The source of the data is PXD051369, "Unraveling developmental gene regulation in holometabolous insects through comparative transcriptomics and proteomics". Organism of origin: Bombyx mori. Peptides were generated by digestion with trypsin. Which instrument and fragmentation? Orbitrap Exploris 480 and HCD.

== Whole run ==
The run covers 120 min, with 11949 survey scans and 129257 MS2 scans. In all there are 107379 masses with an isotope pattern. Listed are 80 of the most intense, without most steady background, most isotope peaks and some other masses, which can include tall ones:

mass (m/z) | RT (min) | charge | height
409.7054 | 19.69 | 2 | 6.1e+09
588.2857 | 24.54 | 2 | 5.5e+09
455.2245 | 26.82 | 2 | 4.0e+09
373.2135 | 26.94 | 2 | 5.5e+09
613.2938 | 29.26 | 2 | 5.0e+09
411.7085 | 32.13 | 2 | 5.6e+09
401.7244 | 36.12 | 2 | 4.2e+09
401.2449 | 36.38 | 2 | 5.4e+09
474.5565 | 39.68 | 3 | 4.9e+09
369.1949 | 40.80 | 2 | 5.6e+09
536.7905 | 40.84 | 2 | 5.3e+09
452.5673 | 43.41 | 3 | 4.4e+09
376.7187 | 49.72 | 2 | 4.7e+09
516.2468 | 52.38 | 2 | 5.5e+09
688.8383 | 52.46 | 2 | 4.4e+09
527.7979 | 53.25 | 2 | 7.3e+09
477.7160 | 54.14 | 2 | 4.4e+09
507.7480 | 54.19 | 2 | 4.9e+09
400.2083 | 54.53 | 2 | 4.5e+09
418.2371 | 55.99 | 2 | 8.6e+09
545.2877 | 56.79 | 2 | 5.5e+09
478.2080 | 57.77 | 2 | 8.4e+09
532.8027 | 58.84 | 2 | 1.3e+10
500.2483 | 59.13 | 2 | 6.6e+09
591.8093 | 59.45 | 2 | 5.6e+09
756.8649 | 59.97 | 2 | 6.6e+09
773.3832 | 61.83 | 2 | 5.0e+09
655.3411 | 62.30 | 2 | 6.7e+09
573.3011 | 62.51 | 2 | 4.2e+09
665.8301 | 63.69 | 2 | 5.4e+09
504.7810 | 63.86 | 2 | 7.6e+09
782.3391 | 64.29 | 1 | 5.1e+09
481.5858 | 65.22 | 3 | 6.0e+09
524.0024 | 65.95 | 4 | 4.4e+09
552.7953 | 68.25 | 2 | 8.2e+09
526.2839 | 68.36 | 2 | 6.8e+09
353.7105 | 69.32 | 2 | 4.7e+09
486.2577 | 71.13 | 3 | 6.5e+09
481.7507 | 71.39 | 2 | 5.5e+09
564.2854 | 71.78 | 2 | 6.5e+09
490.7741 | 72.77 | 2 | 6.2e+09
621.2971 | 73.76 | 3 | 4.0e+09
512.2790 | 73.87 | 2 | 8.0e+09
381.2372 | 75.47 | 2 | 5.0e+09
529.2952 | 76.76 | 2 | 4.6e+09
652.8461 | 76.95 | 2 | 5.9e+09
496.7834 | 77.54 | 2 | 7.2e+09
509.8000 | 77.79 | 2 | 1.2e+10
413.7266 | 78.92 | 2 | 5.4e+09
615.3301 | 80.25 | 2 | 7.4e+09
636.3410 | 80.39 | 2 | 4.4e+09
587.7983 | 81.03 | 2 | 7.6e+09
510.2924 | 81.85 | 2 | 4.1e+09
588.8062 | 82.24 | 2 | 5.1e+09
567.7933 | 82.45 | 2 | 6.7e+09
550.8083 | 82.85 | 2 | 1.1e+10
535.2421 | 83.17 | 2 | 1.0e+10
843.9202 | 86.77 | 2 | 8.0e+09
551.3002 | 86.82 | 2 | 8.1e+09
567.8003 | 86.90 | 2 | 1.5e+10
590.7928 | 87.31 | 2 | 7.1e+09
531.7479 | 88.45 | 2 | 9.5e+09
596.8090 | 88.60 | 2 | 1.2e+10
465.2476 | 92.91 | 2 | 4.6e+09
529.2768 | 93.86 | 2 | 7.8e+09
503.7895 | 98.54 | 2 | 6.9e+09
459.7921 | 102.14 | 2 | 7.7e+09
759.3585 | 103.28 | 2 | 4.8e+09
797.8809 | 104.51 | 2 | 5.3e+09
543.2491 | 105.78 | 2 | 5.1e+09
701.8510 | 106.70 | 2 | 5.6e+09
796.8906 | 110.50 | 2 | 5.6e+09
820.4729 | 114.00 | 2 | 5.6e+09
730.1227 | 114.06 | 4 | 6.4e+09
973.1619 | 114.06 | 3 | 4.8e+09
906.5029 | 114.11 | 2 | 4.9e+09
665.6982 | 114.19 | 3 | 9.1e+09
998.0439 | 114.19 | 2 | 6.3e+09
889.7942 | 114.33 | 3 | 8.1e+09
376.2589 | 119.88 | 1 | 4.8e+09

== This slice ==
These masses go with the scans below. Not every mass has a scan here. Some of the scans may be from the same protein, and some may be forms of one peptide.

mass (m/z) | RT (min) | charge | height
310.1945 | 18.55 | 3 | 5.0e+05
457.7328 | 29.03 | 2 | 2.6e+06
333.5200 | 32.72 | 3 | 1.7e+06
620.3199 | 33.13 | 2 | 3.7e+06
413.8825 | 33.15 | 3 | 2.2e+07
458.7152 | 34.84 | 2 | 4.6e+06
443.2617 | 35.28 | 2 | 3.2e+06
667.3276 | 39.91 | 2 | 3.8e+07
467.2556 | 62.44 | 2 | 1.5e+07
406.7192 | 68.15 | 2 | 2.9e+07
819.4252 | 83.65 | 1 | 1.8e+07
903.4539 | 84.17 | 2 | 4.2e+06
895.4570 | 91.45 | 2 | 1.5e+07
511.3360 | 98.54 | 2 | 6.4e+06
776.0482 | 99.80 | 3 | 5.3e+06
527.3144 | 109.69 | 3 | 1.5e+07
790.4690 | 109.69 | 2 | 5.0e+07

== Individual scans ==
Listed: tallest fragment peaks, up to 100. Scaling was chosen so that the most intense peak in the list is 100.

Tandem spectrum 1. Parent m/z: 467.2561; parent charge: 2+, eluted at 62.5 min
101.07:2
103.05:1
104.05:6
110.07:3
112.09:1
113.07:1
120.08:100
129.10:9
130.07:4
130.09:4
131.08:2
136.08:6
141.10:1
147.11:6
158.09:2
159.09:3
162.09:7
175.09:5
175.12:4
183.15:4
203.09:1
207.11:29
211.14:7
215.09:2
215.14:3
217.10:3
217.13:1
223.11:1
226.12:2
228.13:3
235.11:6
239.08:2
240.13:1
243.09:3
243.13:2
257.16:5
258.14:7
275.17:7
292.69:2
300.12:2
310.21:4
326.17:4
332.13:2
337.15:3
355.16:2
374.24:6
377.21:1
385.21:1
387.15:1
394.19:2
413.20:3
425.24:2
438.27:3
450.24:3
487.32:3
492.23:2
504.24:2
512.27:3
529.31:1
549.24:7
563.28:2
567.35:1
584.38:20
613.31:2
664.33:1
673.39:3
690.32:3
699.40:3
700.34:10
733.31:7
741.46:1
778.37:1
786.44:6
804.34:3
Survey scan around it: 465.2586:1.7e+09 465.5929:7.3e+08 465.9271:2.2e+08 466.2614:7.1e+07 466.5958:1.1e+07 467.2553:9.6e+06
Rank 1: FSDPLVQK
Assignment confidence: 99%
Other possibilities: -
Fragment assignments: 120.08 imm. F, 207.11 a2, 584.38 y5, 129.10 y1-H2O, 258.14 y2-NH3, 275.17 y2, 211.14 internal-PL, 374.24 y3, 147.11 y1, 235.11 b2, 786.44 y7, 257.16 y2-H2O, 130.09 y1-NH3, 326.17 internal-DPL, 183.15 internal-PL-CO, 310.21 internal-PLV, 413.20 internal-SDPL, 699.40 y6, 217.10 b2-H2O, 487.32 y4, 228.13 internal-VQ, 438.27 internal-PLVQ, 101.07 imm. Q, 425.24 internal-DPLV, 332.13 b3-H2O, 292.69 y5(2+), 300.12 internal-SDP, 567.35 y5-NH3, 385.21 y7-NH3(2+)

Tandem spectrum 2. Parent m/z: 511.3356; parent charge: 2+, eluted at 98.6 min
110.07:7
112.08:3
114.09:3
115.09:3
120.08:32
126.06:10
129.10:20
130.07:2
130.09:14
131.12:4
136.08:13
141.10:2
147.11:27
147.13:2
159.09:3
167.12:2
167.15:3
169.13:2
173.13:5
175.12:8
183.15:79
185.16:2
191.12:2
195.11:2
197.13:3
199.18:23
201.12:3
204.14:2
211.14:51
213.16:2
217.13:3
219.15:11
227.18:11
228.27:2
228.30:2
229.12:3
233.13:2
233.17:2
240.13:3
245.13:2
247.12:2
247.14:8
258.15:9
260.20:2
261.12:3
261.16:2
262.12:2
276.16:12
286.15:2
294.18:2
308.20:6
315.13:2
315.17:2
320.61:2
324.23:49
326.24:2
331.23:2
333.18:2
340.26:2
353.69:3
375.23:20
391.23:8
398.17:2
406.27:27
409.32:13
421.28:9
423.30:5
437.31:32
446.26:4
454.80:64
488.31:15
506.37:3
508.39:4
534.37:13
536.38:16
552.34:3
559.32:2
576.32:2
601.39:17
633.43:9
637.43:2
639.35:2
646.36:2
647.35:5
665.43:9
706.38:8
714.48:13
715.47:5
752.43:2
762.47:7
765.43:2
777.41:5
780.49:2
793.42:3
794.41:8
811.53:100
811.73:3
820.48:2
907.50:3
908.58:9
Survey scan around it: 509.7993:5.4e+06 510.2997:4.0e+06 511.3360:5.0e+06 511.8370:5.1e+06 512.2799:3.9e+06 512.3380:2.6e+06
Rank 1: LPPLLIVEK
Assignment confidence: 99%
Other possibilities: -
Fragment assignments: 811.53 y7, 183.15 a2, 454.80 y8(2+), 211.14 b2, 324.23 internal-PLL, 437.31 internal-PLLI, 147.11 y1, 406.27 y7(2+), 199.18 internal-LL-CO, 129.10 y1-H2O, 375.23 y3, 601.39 y5, 536.38 internal-PLLIV, 488.31 y4, 130.09 y1-NH3, 534.37 b5, 714.48 y6, 276.16 y2, 227.18 internal-LL, 421.28 b4, 633.43 internal-PPLLIV, 258.15 y2-H2O, 908.58 y8, 665.43 internal-PLLIVE, 308.20 b3, 506.37 a5, 201.12 internal-VE-CO, 229.12 internal-VE, 195.11 internal-PP, 326.24 internal-LIV, 340.26 internal-LLI, 185.16 internal-IV-CO, 167.12 internal-PP-CO, 213.16 internal-IV

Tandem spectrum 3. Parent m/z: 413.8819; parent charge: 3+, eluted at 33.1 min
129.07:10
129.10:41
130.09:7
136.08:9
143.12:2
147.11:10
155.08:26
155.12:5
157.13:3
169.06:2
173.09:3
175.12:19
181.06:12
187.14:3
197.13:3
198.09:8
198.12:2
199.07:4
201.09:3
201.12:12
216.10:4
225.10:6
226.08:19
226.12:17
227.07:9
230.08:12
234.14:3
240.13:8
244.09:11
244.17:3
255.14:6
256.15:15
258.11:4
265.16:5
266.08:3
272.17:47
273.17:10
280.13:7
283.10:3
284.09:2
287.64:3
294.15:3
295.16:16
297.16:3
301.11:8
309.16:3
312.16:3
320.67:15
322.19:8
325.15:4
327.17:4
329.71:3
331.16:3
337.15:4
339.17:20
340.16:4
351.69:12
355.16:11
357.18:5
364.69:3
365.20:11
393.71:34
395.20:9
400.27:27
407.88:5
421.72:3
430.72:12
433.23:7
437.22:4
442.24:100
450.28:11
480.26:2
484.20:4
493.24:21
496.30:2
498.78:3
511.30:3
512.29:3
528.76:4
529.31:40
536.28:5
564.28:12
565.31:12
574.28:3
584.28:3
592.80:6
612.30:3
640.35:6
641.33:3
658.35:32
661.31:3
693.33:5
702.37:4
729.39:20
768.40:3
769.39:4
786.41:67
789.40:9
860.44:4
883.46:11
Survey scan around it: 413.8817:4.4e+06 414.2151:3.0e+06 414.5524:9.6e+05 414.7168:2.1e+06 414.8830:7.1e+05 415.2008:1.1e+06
Rank 1: QDLPGAEEKPR
Assignment confidence: 99%
Other possibilities: -
Fragment assignments: 442.24 y8(2+), 786.41 y7, 272.17 y2, 529.31 y4, 393.71 y7(2+), 658.35 y5, 400.27 y3, 155.08 internal-PG, 493.24 b5-H2O, 729.39 y6, 339.17 b3-H2O, 226.08 b2-H2O, 175.12 y1, 226.12 internal-PGA, 295.16 y8(3+), 256.15 y4-H2O(2+), 320.67 y5-H2O(2+), 564.28 b6-H2O, 883.46 y8, 244.09 b2, 355.16 internal-PGAE, 365.20 y6(2+), 129.07 internal-GA, 227.07 b2-NH3, 433.23 y8-H2O(2+), 255.14 y2-NH3, 407.88 precursor-H2O(3+), 357.18 b3, 693.33 b7-H2O, 265.16 y4(2+), 216.10 a2, 484.20 internal-PGAEE, 769.39 y7-NH3, 258.11 internal-GAE, 768.40 y7-H2O, 641.33 y5-NH3, 498.78 y9(2+), 612.30 internal-PGAEEK, 201.09 internal-AE, 511.30 y4-H2O, 173.09 internal-AE-CO

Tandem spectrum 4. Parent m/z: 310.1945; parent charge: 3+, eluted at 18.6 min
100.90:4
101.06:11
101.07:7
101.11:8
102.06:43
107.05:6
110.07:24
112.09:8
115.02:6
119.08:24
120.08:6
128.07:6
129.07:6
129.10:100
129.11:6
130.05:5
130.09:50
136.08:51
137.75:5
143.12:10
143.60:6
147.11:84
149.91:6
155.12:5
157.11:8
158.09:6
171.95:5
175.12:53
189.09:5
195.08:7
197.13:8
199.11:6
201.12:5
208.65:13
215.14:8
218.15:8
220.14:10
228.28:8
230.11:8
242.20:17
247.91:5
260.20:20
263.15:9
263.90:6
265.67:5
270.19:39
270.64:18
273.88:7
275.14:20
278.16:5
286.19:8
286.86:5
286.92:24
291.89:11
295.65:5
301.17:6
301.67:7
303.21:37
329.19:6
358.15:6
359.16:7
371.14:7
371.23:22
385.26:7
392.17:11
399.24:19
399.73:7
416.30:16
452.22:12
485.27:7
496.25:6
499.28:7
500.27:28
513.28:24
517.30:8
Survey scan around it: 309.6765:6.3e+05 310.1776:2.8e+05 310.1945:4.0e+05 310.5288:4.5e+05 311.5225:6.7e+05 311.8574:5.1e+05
Rank 1: RIENLKR
Assignment confidence: 95%
Other possibilities: -
Fragment assignments: 175.12 y1, 102.06 imm. E, 270.19 b2, 303.21 y2, 513.28 b4, 399.24 b3, 242.20 a2, 416.30 y3, 208.65 y3(2+), 157.11 y1-H2O, 286.19 y2-NH3, 112.09 imm. R-NH3, 101.11 imm. K, 485.27 internal-ENLK, 158.09 y1-NH3, 143.60 y2-NH3(2+), 496.25 b4-NH3, 129.11 a1, 265.67 y4(2+)

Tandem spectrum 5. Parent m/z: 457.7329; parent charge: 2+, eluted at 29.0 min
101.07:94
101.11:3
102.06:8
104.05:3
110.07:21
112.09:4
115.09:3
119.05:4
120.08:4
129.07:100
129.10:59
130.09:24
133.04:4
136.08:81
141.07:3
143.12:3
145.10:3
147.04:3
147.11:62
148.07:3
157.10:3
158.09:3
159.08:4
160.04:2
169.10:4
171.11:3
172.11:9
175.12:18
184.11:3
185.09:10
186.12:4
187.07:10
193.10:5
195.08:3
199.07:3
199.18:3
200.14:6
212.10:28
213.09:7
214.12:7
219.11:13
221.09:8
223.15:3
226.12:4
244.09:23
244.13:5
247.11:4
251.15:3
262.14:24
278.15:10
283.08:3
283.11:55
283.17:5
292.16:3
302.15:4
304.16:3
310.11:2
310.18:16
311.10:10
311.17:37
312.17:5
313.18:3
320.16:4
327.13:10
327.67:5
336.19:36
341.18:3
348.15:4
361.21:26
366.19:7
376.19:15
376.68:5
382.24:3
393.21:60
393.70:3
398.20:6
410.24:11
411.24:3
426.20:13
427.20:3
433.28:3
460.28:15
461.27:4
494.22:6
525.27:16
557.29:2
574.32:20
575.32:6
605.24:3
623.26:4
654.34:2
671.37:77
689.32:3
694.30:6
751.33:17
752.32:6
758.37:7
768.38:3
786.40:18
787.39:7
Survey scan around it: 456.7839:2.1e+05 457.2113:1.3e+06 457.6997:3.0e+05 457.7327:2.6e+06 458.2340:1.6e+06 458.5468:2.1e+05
Rank 1: GADPNVVDK
Assignment confidence: 99%
Other possibilities: -
Fragment assignments: 129.07 b2, 101.07 a2, 671.37 y6, 147.11 y1, 129.10 y1-H2O, 311.17 internal-PNV, 336.19 y6(2+), 212.10 internal-PN, 361.21 y3, 130.09 y1-NH3, 262.14 y2, 244.09 b3, 574.32 y5, 786.40 y7, 751.33 b8-NH3, 525.27 internal-PNVVD, 460.28 y4, 426.20 internal-DPNV, 410.24 internal-PNVV, 327.13 internal-DPN, 187.07 internal-AD, 185.09 internal-DP-CO, 213.09 internal-DP, 214.12 internal-NV, 327.67 y6-NH3(2+), 244.13 y2-H2O, 159.08 internal-AD-CO, 186.12 internal-NV-CO, 101.11 imm. K, 313.18 internal-NVV, 184.11 internal-PN-CO, 393.70 y7(2+), 557.29 y5-NH3

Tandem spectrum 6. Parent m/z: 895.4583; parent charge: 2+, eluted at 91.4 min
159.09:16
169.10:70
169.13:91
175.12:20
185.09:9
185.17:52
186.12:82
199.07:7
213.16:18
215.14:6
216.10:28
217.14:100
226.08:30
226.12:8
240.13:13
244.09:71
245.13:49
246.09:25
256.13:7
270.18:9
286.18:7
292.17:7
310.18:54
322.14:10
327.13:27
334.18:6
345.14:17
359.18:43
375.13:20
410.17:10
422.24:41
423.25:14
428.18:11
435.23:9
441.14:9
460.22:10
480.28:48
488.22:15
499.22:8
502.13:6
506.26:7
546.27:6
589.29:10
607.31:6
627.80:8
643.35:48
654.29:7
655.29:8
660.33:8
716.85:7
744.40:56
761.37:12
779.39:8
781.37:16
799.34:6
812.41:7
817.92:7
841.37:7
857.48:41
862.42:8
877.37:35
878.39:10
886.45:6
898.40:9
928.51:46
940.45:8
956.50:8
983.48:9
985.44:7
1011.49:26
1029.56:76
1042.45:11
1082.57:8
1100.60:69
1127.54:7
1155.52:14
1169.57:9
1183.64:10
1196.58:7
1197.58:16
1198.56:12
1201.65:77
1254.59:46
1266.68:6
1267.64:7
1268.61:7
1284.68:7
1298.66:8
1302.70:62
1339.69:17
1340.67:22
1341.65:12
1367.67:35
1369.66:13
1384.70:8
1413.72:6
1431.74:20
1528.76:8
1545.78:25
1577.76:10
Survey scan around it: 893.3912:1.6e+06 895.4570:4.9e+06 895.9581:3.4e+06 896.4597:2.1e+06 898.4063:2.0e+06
Rank 1: LMNETTATALTYGIYK
Assignment confidence: 99%
Other possibilities: -
Fragment assignments: 217.14 a2, 1201.65 y11, 1029.56 y9, 244.09 internal-NE, 1100.60 y10, 1302.70 y12, 744.40 y6, 310.18 y2, 245.13 b2, 643.35 y5, 480.28 y4, 928.51 y8, 359.18 b3, 857.48 y7, 226.08 internal-NE-H2O, 216.10 internal-NE-CO, 327.13 internal-NET-H2O, 246.09 internal-MN, 1545.78 y14, 375.13 internal-MNE, 1431.74 y13, 345.14 internal-NET, 488.22 b4, 460.22 a4, 322.14 internal-TYG, 1183.64 y11-H2O, 435.23 internal-LTYG, 1528.76 y14-NH3, 1284.68 y12-H2O, 286.18 internal-TAL, 292.17 y2-H2O, 886.45 precursor-H2O(2+), 334.18 internal-YGI, 1413.72 y13-H2O, 215.14 internal-LT

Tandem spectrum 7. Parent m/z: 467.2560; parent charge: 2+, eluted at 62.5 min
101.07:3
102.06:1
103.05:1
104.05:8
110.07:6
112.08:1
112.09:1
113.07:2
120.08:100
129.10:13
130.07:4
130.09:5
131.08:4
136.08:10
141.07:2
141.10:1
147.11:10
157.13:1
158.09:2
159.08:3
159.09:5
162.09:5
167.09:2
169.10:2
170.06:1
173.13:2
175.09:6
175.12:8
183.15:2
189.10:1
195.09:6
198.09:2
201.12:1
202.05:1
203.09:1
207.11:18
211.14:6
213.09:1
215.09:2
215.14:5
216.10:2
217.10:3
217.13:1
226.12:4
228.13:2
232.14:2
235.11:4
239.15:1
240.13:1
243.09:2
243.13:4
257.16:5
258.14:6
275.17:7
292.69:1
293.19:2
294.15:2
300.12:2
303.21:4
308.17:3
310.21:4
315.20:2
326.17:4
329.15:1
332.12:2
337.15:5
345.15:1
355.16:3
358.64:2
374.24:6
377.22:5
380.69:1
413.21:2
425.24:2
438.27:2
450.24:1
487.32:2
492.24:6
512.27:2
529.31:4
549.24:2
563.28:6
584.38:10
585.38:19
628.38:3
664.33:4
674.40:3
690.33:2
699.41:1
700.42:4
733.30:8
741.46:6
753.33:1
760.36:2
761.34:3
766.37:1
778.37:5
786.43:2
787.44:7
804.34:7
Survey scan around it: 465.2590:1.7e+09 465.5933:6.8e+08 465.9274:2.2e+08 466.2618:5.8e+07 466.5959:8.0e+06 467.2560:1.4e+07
The same precursor as scan 1 and at about the same time. Shared peaks include scan 1's y1, y2, y3, y4, y5, y5(2+), y6 and y7.
Rank 1: FSDPLVQK
Assignment confidence: 99%
Other possibilities: -
Fragment assignments: 120.08 imm. F, 207.11 a2, 129.10 y1-H2O, 584.38 y5, 147.11 y1, 275.17 y2, 258.14 y2-NH3, 374.24 y3, 130.09 y1-NH3, 257.16 y2-H2O, 326.17 internal-DPL, 235.11 b2, 310.21 internal-PLV, 217.10 b2-H2O, 101.07 imm. Q, 332.12 b3-H2O, 438.27 internal-PLVQ, 425.24 internal-DPLV, 413.21 internal-SDPL, 300.12 internal-SDP, 786.43 y7, 487.32 y4, 292.69 y5(2+), 699.41 y6

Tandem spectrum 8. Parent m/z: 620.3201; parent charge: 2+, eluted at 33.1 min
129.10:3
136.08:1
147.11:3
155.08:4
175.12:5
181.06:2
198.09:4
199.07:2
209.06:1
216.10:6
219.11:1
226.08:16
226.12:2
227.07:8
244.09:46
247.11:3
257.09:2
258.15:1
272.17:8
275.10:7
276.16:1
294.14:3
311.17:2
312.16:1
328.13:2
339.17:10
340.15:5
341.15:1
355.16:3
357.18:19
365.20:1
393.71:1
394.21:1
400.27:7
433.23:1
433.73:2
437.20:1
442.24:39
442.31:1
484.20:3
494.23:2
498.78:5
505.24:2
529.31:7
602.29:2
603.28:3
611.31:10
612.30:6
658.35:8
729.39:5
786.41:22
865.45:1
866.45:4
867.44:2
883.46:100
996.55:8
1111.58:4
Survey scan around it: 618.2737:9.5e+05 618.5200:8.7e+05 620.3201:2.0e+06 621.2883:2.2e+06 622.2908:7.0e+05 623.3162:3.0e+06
The same neutral mass as scan 3, in a different charge state and at about the same time. Recurring here: scan 3's y5, y6, y6(2+), y7, y7(2+), y8, y8(2+) and y9(2+).
Rank 1: QDLPGAEEKPR
Assignment confidence: 99%
Other possibilities: -
Fragment assignments: 883.46 y8, 244.09 b2, 442.24 y8(2+), 786.41 y7, 357.18 b3, 226.08 b2-H2O, 339.17 b3-H2O, 611.31 precursor-H2O(2+), 272.17 y2, 227.07 b2-NH3, 996.55 y9, 658.35 y5, 400.27 y3, 529.31 y4, 612.30 internal-PGAEEK, 216.10 a2, 729.39 y6, 498.78 y9(2+), 340.15 b3-NH3, 175.12 y1, 155.08 internal-PG, 866.45 y8-NH3, 1111.58 y10, 484.20 internal-PGAEE, 355.16 internal-PGAE, 226.12 internal-PGA, 494.23 b5-NH3, 433.23 y8-H2O(2+), 258.15 internal-EK, 365.20 y6(2+), 865.45 y8-H2O, 437.20 b4-NH3, 393.71 y7(2+)

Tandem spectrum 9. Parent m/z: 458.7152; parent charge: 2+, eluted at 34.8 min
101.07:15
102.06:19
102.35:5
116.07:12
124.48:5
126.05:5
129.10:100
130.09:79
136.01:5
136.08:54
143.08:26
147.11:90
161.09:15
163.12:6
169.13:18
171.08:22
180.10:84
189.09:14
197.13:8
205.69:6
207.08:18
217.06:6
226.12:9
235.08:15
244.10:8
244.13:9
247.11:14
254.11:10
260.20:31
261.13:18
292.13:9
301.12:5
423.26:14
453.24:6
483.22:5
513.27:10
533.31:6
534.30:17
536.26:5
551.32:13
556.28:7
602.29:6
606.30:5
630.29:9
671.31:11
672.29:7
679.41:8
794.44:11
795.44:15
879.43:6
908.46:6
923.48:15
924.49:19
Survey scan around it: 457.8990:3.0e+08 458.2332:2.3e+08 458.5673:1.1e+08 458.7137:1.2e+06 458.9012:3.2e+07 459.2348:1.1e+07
Rank 1: not identified
Seems to contain ions of: IM(ox)STEDKQYLK (3+, m/z 457.90): 147.11 y1, 260.20 y2, 261.13 b2, 423.26 y3, 551.32 y4, 679.41 y5, 794.44 y6, 923.48 y7

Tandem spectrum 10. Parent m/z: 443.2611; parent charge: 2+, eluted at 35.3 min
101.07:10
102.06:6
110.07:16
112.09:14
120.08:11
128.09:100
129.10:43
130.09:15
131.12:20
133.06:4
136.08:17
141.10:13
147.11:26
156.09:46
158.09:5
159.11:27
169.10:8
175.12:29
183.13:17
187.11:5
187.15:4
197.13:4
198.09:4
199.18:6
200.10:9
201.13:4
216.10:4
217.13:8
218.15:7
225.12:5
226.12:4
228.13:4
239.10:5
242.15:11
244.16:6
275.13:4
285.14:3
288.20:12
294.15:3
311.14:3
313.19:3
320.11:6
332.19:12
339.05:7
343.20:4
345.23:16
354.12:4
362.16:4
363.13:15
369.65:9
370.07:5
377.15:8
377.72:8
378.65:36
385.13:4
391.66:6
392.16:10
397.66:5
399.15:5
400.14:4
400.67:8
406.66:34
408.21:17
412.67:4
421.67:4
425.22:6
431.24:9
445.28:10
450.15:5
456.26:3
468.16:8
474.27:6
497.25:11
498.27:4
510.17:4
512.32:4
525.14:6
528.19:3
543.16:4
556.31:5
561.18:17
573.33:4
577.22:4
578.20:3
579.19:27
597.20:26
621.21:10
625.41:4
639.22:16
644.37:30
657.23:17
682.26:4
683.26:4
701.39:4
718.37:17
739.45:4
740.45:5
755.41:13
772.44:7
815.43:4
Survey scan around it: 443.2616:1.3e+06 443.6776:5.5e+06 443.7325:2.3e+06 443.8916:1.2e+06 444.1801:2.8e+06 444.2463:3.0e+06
Rank 1: IQAQLNAK
Assignment confidence: 90%
Other possibilities: -
Fragment assignments: 129.10 y1-H2O, 644.37 y6, 147.11 y1, 130.09 y1-NH3, 755.41 y7-NH3, 332.19 y3, 242.15 b2, 445.28 y4, 101.07 imm. Q, 772.44 y7, 218.15 y2, 225.12 b2-NH3, 556.31 y5-NH3, 573.33 y5, 201.13 y2-NH3, 313.19 b3

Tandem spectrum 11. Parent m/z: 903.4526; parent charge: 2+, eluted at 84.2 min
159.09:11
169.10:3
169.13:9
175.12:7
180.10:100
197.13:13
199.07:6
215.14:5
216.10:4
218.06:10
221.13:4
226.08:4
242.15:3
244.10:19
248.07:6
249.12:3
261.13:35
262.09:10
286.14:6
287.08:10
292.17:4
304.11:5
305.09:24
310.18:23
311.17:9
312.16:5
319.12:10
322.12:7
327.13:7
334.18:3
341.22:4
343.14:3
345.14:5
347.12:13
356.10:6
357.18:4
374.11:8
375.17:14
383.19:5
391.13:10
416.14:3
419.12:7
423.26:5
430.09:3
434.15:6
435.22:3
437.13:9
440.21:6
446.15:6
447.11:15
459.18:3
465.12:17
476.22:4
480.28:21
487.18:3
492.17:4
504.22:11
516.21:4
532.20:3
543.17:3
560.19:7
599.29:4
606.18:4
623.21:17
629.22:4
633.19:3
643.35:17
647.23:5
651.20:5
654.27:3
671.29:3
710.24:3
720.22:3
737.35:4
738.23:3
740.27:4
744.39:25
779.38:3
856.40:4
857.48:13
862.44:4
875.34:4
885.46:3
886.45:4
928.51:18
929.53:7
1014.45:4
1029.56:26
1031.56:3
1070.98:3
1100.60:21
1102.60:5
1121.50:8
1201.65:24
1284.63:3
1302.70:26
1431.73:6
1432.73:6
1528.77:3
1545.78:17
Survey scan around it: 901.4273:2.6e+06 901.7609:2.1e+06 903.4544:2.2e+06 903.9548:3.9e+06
Relative to scan 6, the neutral mass is about 15.99 Da heavier. Shared peaks include scan 6's y7, y8, y9, y10, y11, y12, y13 and y14. Moved by the same mass: that scan's b2 to 261.13, b3 to 375.17, b4 to 504.22.
Rank 1: LM(ox)NETTATALTYGIYK
Assignment confidence: 99%
Other possibilities: -
Fragment assignments: 261.13 b2, 1302.70 y12, 1029.56 y9, 744.39 y6, 1201.65 y11, 310.18 y2, 480.28 y4, 1100.60 y10, 928.51 y8, 1545.78 y14, 643.35 y5, 375.17 b3, 197.13 b2-CH4SO, 857.48 y7, 504.22 b4, 391.13 internal-M(ox)NE, 311.17 b3-CH4SO, 327.13 internal-NET-H2O, 440.21 b4-CH4SO, 1432.73 b14-CH4SO, 1431.73 y13, 345.14 internal-NET, 423.26 y3, 292.17 y2-H2O, 476.22 a4, 492.17 internal-M(ox)NET, 487.18 b4-NH3, 334.18 internal-YGI, 435.22 internal-LTYG

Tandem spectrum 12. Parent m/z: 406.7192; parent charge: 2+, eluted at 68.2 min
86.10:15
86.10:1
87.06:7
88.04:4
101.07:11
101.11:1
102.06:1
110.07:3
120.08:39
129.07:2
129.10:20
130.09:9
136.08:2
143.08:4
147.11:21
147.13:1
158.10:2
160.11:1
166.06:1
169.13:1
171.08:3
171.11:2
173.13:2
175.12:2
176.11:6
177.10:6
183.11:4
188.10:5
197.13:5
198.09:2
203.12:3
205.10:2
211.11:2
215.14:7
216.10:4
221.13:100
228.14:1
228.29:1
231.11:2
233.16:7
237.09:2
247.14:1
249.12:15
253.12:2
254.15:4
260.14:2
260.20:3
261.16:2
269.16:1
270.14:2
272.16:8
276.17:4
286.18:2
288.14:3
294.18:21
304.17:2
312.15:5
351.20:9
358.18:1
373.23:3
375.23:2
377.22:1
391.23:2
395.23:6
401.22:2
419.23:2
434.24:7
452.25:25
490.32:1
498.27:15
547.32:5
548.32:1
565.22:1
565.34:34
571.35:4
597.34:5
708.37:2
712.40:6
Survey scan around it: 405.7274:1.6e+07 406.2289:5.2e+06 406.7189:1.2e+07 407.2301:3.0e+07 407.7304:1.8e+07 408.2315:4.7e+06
Rank 1: NTVFGFK
Assignment confidence: 98%
Other possibilities: -
Fragment assignments: 120.08 imm. F, 294.18 y2, 147.11 y1, 129.10 y1-H2O, 498.27 y4, 130.09 y1-NH3, 351.20 y3, 87.06 a1, 188.10 a2, 597.34 y5, 276.17 y2-H2O, 216.10 b2, 198.09 b2-H2O, 304.17 internal-VFG, 101.11 imm. K

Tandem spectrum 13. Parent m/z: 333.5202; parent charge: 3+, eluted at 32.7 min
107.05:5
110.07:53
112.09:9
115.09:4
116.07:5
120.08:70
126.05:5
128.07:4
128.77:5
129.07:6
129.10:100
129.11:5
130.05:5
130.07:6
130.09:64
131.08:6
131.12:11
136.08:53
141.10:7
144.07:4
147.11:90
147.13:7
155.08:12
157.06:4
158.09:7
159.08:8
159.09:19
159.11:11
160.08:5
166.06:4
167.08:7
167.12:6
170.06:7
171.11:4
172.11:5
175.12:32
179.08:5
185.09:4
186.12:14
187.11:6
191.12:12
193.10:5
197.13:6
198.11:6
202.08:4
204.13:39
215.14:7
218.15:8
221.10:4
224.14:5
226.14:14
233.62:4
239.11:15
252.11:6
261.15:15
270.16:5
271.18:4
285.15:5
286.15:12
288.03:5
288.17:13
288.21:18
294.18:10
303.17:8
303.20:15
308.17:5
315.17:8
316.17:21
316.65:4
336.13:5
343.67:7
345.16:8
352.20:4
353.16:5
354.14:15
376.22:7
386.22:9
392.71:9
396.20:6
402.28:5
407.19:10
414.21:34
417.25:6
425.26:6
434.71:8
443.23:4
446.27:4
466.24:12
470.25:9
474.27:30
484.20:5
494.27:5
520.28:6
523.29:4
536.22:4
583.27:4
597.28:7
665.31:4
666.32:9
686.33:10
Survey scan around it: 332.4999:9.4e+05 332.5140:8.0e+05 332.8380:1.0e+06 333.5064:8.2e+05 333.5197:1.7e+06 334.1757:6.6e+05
Rank 1: LTHNMVVGK
Assignment confidence: 99%
Other possibilities: -
Fragment assignments: 129.10 y1-H2O, 147.11 y1, 130.09 y1-NH3, 110.07 imm. H, 204.13 y2, 303.20 y3, 186.12 y2-H2O, 466.24 b4, 392.71 y7(2+), 345.16 internal-NMV, 597.28 b5, 215.14 b2, 187.11 y2-NH3, 197.13 b2-H2O, 353.16 internal-THN, 484.20 internal-THNM, 402.28 y4, 233.62 b4(2+), 352.20 b3, 443.23 y8(2+)

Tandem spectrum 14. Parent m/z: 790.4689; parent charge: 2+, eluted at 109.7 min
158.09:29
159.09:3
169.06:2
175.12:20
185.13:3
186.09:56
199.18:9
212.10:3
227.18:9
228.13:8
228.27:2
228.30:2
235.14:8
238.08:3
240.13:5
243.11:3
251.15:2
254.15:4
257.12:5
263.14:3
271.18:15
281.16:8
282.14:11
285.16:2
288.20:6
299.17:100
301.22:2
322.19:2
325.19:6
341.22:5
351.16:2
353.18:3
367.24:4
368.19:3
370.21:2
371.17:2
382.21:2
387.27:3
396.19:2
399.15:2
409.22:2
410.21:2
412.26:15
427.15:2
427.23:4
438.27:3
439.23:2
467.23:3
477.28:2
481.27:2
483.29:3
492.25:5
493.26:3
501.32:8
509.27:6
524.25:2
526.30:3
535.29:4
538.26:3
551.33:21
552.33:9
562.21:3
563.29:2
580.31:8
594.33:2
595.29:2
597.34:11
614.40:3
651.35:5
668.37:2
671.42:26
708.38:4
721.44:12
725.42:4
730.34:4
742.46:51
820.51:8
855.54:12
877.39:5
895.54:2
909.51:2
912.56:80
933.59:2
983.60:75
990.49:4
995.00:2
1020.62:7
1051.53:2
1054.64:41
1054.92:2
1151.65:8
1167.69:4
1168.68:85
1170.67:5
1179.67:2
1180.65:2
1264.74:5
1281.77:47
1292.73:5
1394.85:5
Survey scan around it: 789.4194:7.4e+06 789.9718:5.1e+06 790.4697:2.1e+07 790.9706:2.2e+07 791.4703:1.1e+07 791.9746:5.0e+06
Rank 1: NALLNAAGIAGLNVLR
Assignment confidence: 99%
Other possibilities: -
Fragment assignments: 299.17 b3, 1168.68 y12, 912.56 y9, 983.60 y10, 186.09 b2, 742.46 y7, 1281.77 y13, 1054.64 y11, 158.09 a2, 671.42 y6, 175.12 y1, 412.26 b4, 271.18 a3, 855.54 y8, 597.34 b6, 282.14 b3-NH3, 199.18 internal-LL-CO, 227.18 internal-LL, 228.13 internal-LN, 501.32 y4, 1151.65 y12-NH3, 580.31 b6-NH3, 281.16 b3-H2O, 509.27 b5-NH3, 288.20 y2, 257.12 internal-NAA, 1394.85 y14, 651.35 b7-NH3, 341.22 internal-LLN, 1264.74 y13-NH3, 1292.73 b14, 708.38 b8-NH3, 185.13 internal-AL, 526.30 b5, 614.40 y5, 387.27 y3, 370.21 internal-LNAA, 169.06 b2-NH3, 895.54 y9-NH3, 285.16 internal-GLN, 668.37 b7, 909.51 b10

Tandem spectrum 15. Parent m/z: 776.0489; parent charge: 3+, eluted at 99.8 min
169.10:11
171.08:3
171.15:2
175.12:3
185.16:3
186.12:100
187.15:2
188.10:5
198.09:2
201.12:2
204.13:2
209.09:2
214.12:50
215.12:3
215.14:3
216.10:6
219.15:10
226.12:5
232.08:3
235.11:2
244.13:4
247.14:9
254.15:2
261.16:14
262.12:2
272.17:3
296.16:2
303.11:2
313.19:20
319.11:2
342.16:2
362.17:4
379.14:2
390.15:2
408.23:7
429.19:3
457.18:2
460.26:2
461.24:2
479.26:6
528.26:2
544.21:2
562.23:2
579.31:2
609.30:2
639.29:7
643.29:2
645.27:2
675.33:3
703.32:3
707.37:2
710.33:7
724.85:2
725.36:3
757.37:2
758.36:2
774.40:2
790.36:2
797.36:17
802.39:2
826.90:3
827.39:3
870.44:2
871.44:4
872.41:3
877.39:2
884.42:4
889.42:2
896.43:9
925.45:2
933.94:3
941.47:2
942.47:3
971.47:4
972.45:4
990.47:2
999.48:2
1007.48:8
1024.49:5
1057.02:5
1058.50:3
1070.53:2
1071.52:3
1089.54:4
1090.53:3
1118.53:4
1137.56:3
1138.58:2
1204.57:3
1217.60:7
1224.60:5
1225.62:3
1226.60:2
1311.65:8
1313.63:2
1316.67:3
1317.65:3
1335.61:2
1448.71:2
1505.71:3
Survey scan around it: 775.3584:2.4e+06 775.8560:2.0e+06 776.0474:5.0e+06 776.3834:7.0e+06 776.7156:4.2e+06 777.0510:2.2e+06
Rank 1: NVVFVDFGHSSLQVSAC(cam)AFNK
Assignment confidence: 99%
Other possibilities: -
Fragment assignments: 186.12 a2, 214.12 b2, 313.19 b3, 797.36 y7, 261.16 y2, 219.15 internal-VF-CO, 247.14 internal-VF, 896.43 y8, 1311.65 y12, 1007.48 y18(2+), 639.29 y5, 408.23 y3, 710.33 y6, 479.26 y4, 1224.60 y11, 1057.02 y19(2+), 1024.49 y9, 884.42 y16(2+), 362.17 internal-FVD, 244.13 y2-NH3, 429.19 internal-FGHS, 933.94 y17(2+), 1090.53 b20(2+), 725.36 y13(2+) isotope, 1505.71 y14, 232.08 internal-AC(cam), 1137.56 y10, 826.90 y15(2+), 724.85 y13(2+), 201.12 internal-SL, 925.45 y17-NH3(2+), 1448.71 y13, 390.15 internal-SAC(cam)A, 460.26 b4, 457.18 internal-DFGH, 303.11 internal-AC(cam)A, 461.24 internal-VFVD, 296.16 b3-NH3, 319.11 internal-SAC(cam), 379.14 internal-C(cam)AF, 262.12 internal-FN, 342.16 internal-FGH

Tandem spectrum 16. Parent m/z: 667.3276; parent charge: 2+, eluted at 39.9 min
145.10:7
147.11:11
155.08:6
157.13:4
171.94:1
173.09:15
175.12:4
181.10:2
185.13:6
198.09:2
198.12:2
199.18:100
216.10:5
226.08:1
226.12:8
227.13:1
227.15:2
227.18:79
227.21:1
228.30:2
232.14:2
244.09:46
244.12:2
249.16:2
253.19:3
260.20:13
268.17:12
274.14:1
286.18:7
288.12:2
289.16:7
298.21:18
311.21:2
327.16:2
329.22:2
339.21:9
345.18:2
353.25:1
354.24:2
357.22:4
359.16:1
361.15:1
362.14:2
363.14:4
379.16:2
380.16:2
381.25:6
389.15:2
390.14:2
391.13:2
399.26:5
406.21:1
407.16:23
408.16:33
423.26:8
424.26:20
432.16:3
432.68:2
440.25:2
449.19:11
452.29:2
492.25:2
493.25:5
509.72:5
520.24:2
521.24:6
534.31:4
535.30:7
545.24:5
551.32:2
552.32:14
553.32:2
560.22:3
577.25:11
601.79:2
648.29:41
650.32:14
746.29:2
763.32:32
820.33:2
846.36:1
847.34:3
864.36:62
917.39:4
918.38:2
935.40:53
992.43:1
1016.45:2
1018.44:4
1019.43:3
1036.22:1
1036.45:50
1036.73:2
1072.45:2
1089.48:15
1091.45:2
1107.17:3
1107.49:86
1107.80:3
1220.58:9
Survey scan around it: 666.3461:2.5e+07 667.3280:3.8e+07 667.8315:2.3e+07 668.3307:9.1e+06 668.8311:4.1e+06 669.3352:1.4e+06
Rank 1: ILATATDAQC(cam)GGR
Assignment confidence: 99%
Other possibilities: -
Fragment assignments: 199.18 a2, 1107.49 y11, 227.18 b2, 864.36 y8, 935.40 y9, 1036.45 y10, 648.29 y6, 763.32 y7, 298.21 b3, 173.09 internal-AT, 1089.48 y11-H2O, 268.17 internal-LAT-H2O, 449.19 y4, 577.25 y5, 1220.58 y12, 289.16 y3, 286.18 internal-LAT, 145.10 internal-AT-CO, 185.13 internal-LA, 155.08 internal-AT-H2O, 381.25 b4-H2O, 509.72 y10-H2O(2+), 545.24 y11-H2O(2+), 399.26 b4, 157.13 internal-LA-CO, 917.39 y9-H2O, 1018.44 y10-H2O, 175.12 y1, 357.22 internal-LATA, 560.22 y5-NH3, 432.16 y4-NH3, 1019.43 y10-NH3, 847.34 y8-NH3, 232.14 y2, 288.12 internal-ATD, 918.38 y9-NH3, 601.79 y12-H2O(2+), 345.18 internal-ATAT, 432.68 y8(2+), 746.29 y7-NH3, 452.29 b5-H2O, 274.14 internal-TAT

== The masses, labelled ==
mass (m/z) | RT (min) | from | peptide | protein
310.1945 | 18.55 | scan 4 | RIENLKR | MICOS complex subunit MIC19 (A0A8R2AIC7)
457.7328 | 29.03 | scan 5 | GADPNVVDK | Myotrophin (A0A8R2AM00)
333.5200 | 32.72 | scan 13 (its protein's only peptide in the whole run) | LTHNMVVGK | Pyridoxal-dependent decarboxylase domain-containing protein 1 (A0A8R2HQ50) (rests on one peptide)
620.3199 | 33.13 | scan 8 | QDLPGAEEKPR | 97 kDa heat shock protein (A0A8R2C6R9)
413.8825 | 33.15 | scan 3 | QDLPGAEEKPR | 97 kDa heat shock protein (A0A8R2C6R9)
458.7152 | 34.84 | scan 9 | unknown | -
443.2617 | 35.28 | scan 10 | IQAQLNAK | MICOS complex subunit MIC19 (A0A8R2AIC7)
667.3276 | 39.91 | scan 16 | ILATATDAQC(cam)GGR | 97 kDa heat shock protein (A0A8R2C6R9)
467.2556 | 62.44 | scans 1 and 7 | FSDPLVQK | 97 kDa heat shock protein (A0A8R2C6R9)
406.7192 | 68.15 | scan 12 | NTVFGFK | 97 kDa heat shock protein (A0A8R2C6R9)
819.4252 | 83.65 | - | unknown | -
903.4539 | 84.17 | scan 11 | LM(ox)NETTATALTYGIYK | 97 kDa heat shock protein (A0A8R2C6R9)
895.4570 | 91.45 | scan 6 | LMNETTATALTYGIYK | 97 kDa heat shock protein (A0A8R2C6R9)
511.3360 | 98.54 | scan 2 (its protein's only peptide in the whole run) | LPPLLIVEK | GOST seven transmembrane domain-containing protein (A0A8R1WLQ2) (rests on one peptide)
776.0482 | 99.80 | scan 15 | NVVFVDFGHSSLQVSAC(cam)AFNK | 97 kDa heat shock protein (A0A8R2C6R9)
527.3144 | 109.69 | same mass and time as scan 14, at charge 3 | NALLNAAGIAGLNVLR | 97 kDa heat shock protein (A0A8R2C6R9)
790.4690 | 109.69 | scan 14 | NALLNAAGIAGLNVLR | 97 kDa heat shock protein (A0A8R2C6R9)

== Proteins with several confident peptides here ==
- Scans 1, 3, 6, 7, 8, 11, 12, 14, 15 and 16: 7 peptides of 97 kDa heat shock protein (101745384, A0A8R2C6R9). These scans cover residues 65-71, 78-85, 157-220 and 225-237 of its 840 residues.
- Scans 4 and 10: 2 peptides of MICOS complex subunit MIC19 (101739222, A0A8R2AIC7). These scans cover residues 28-35 and 71-77 of its 159 residues.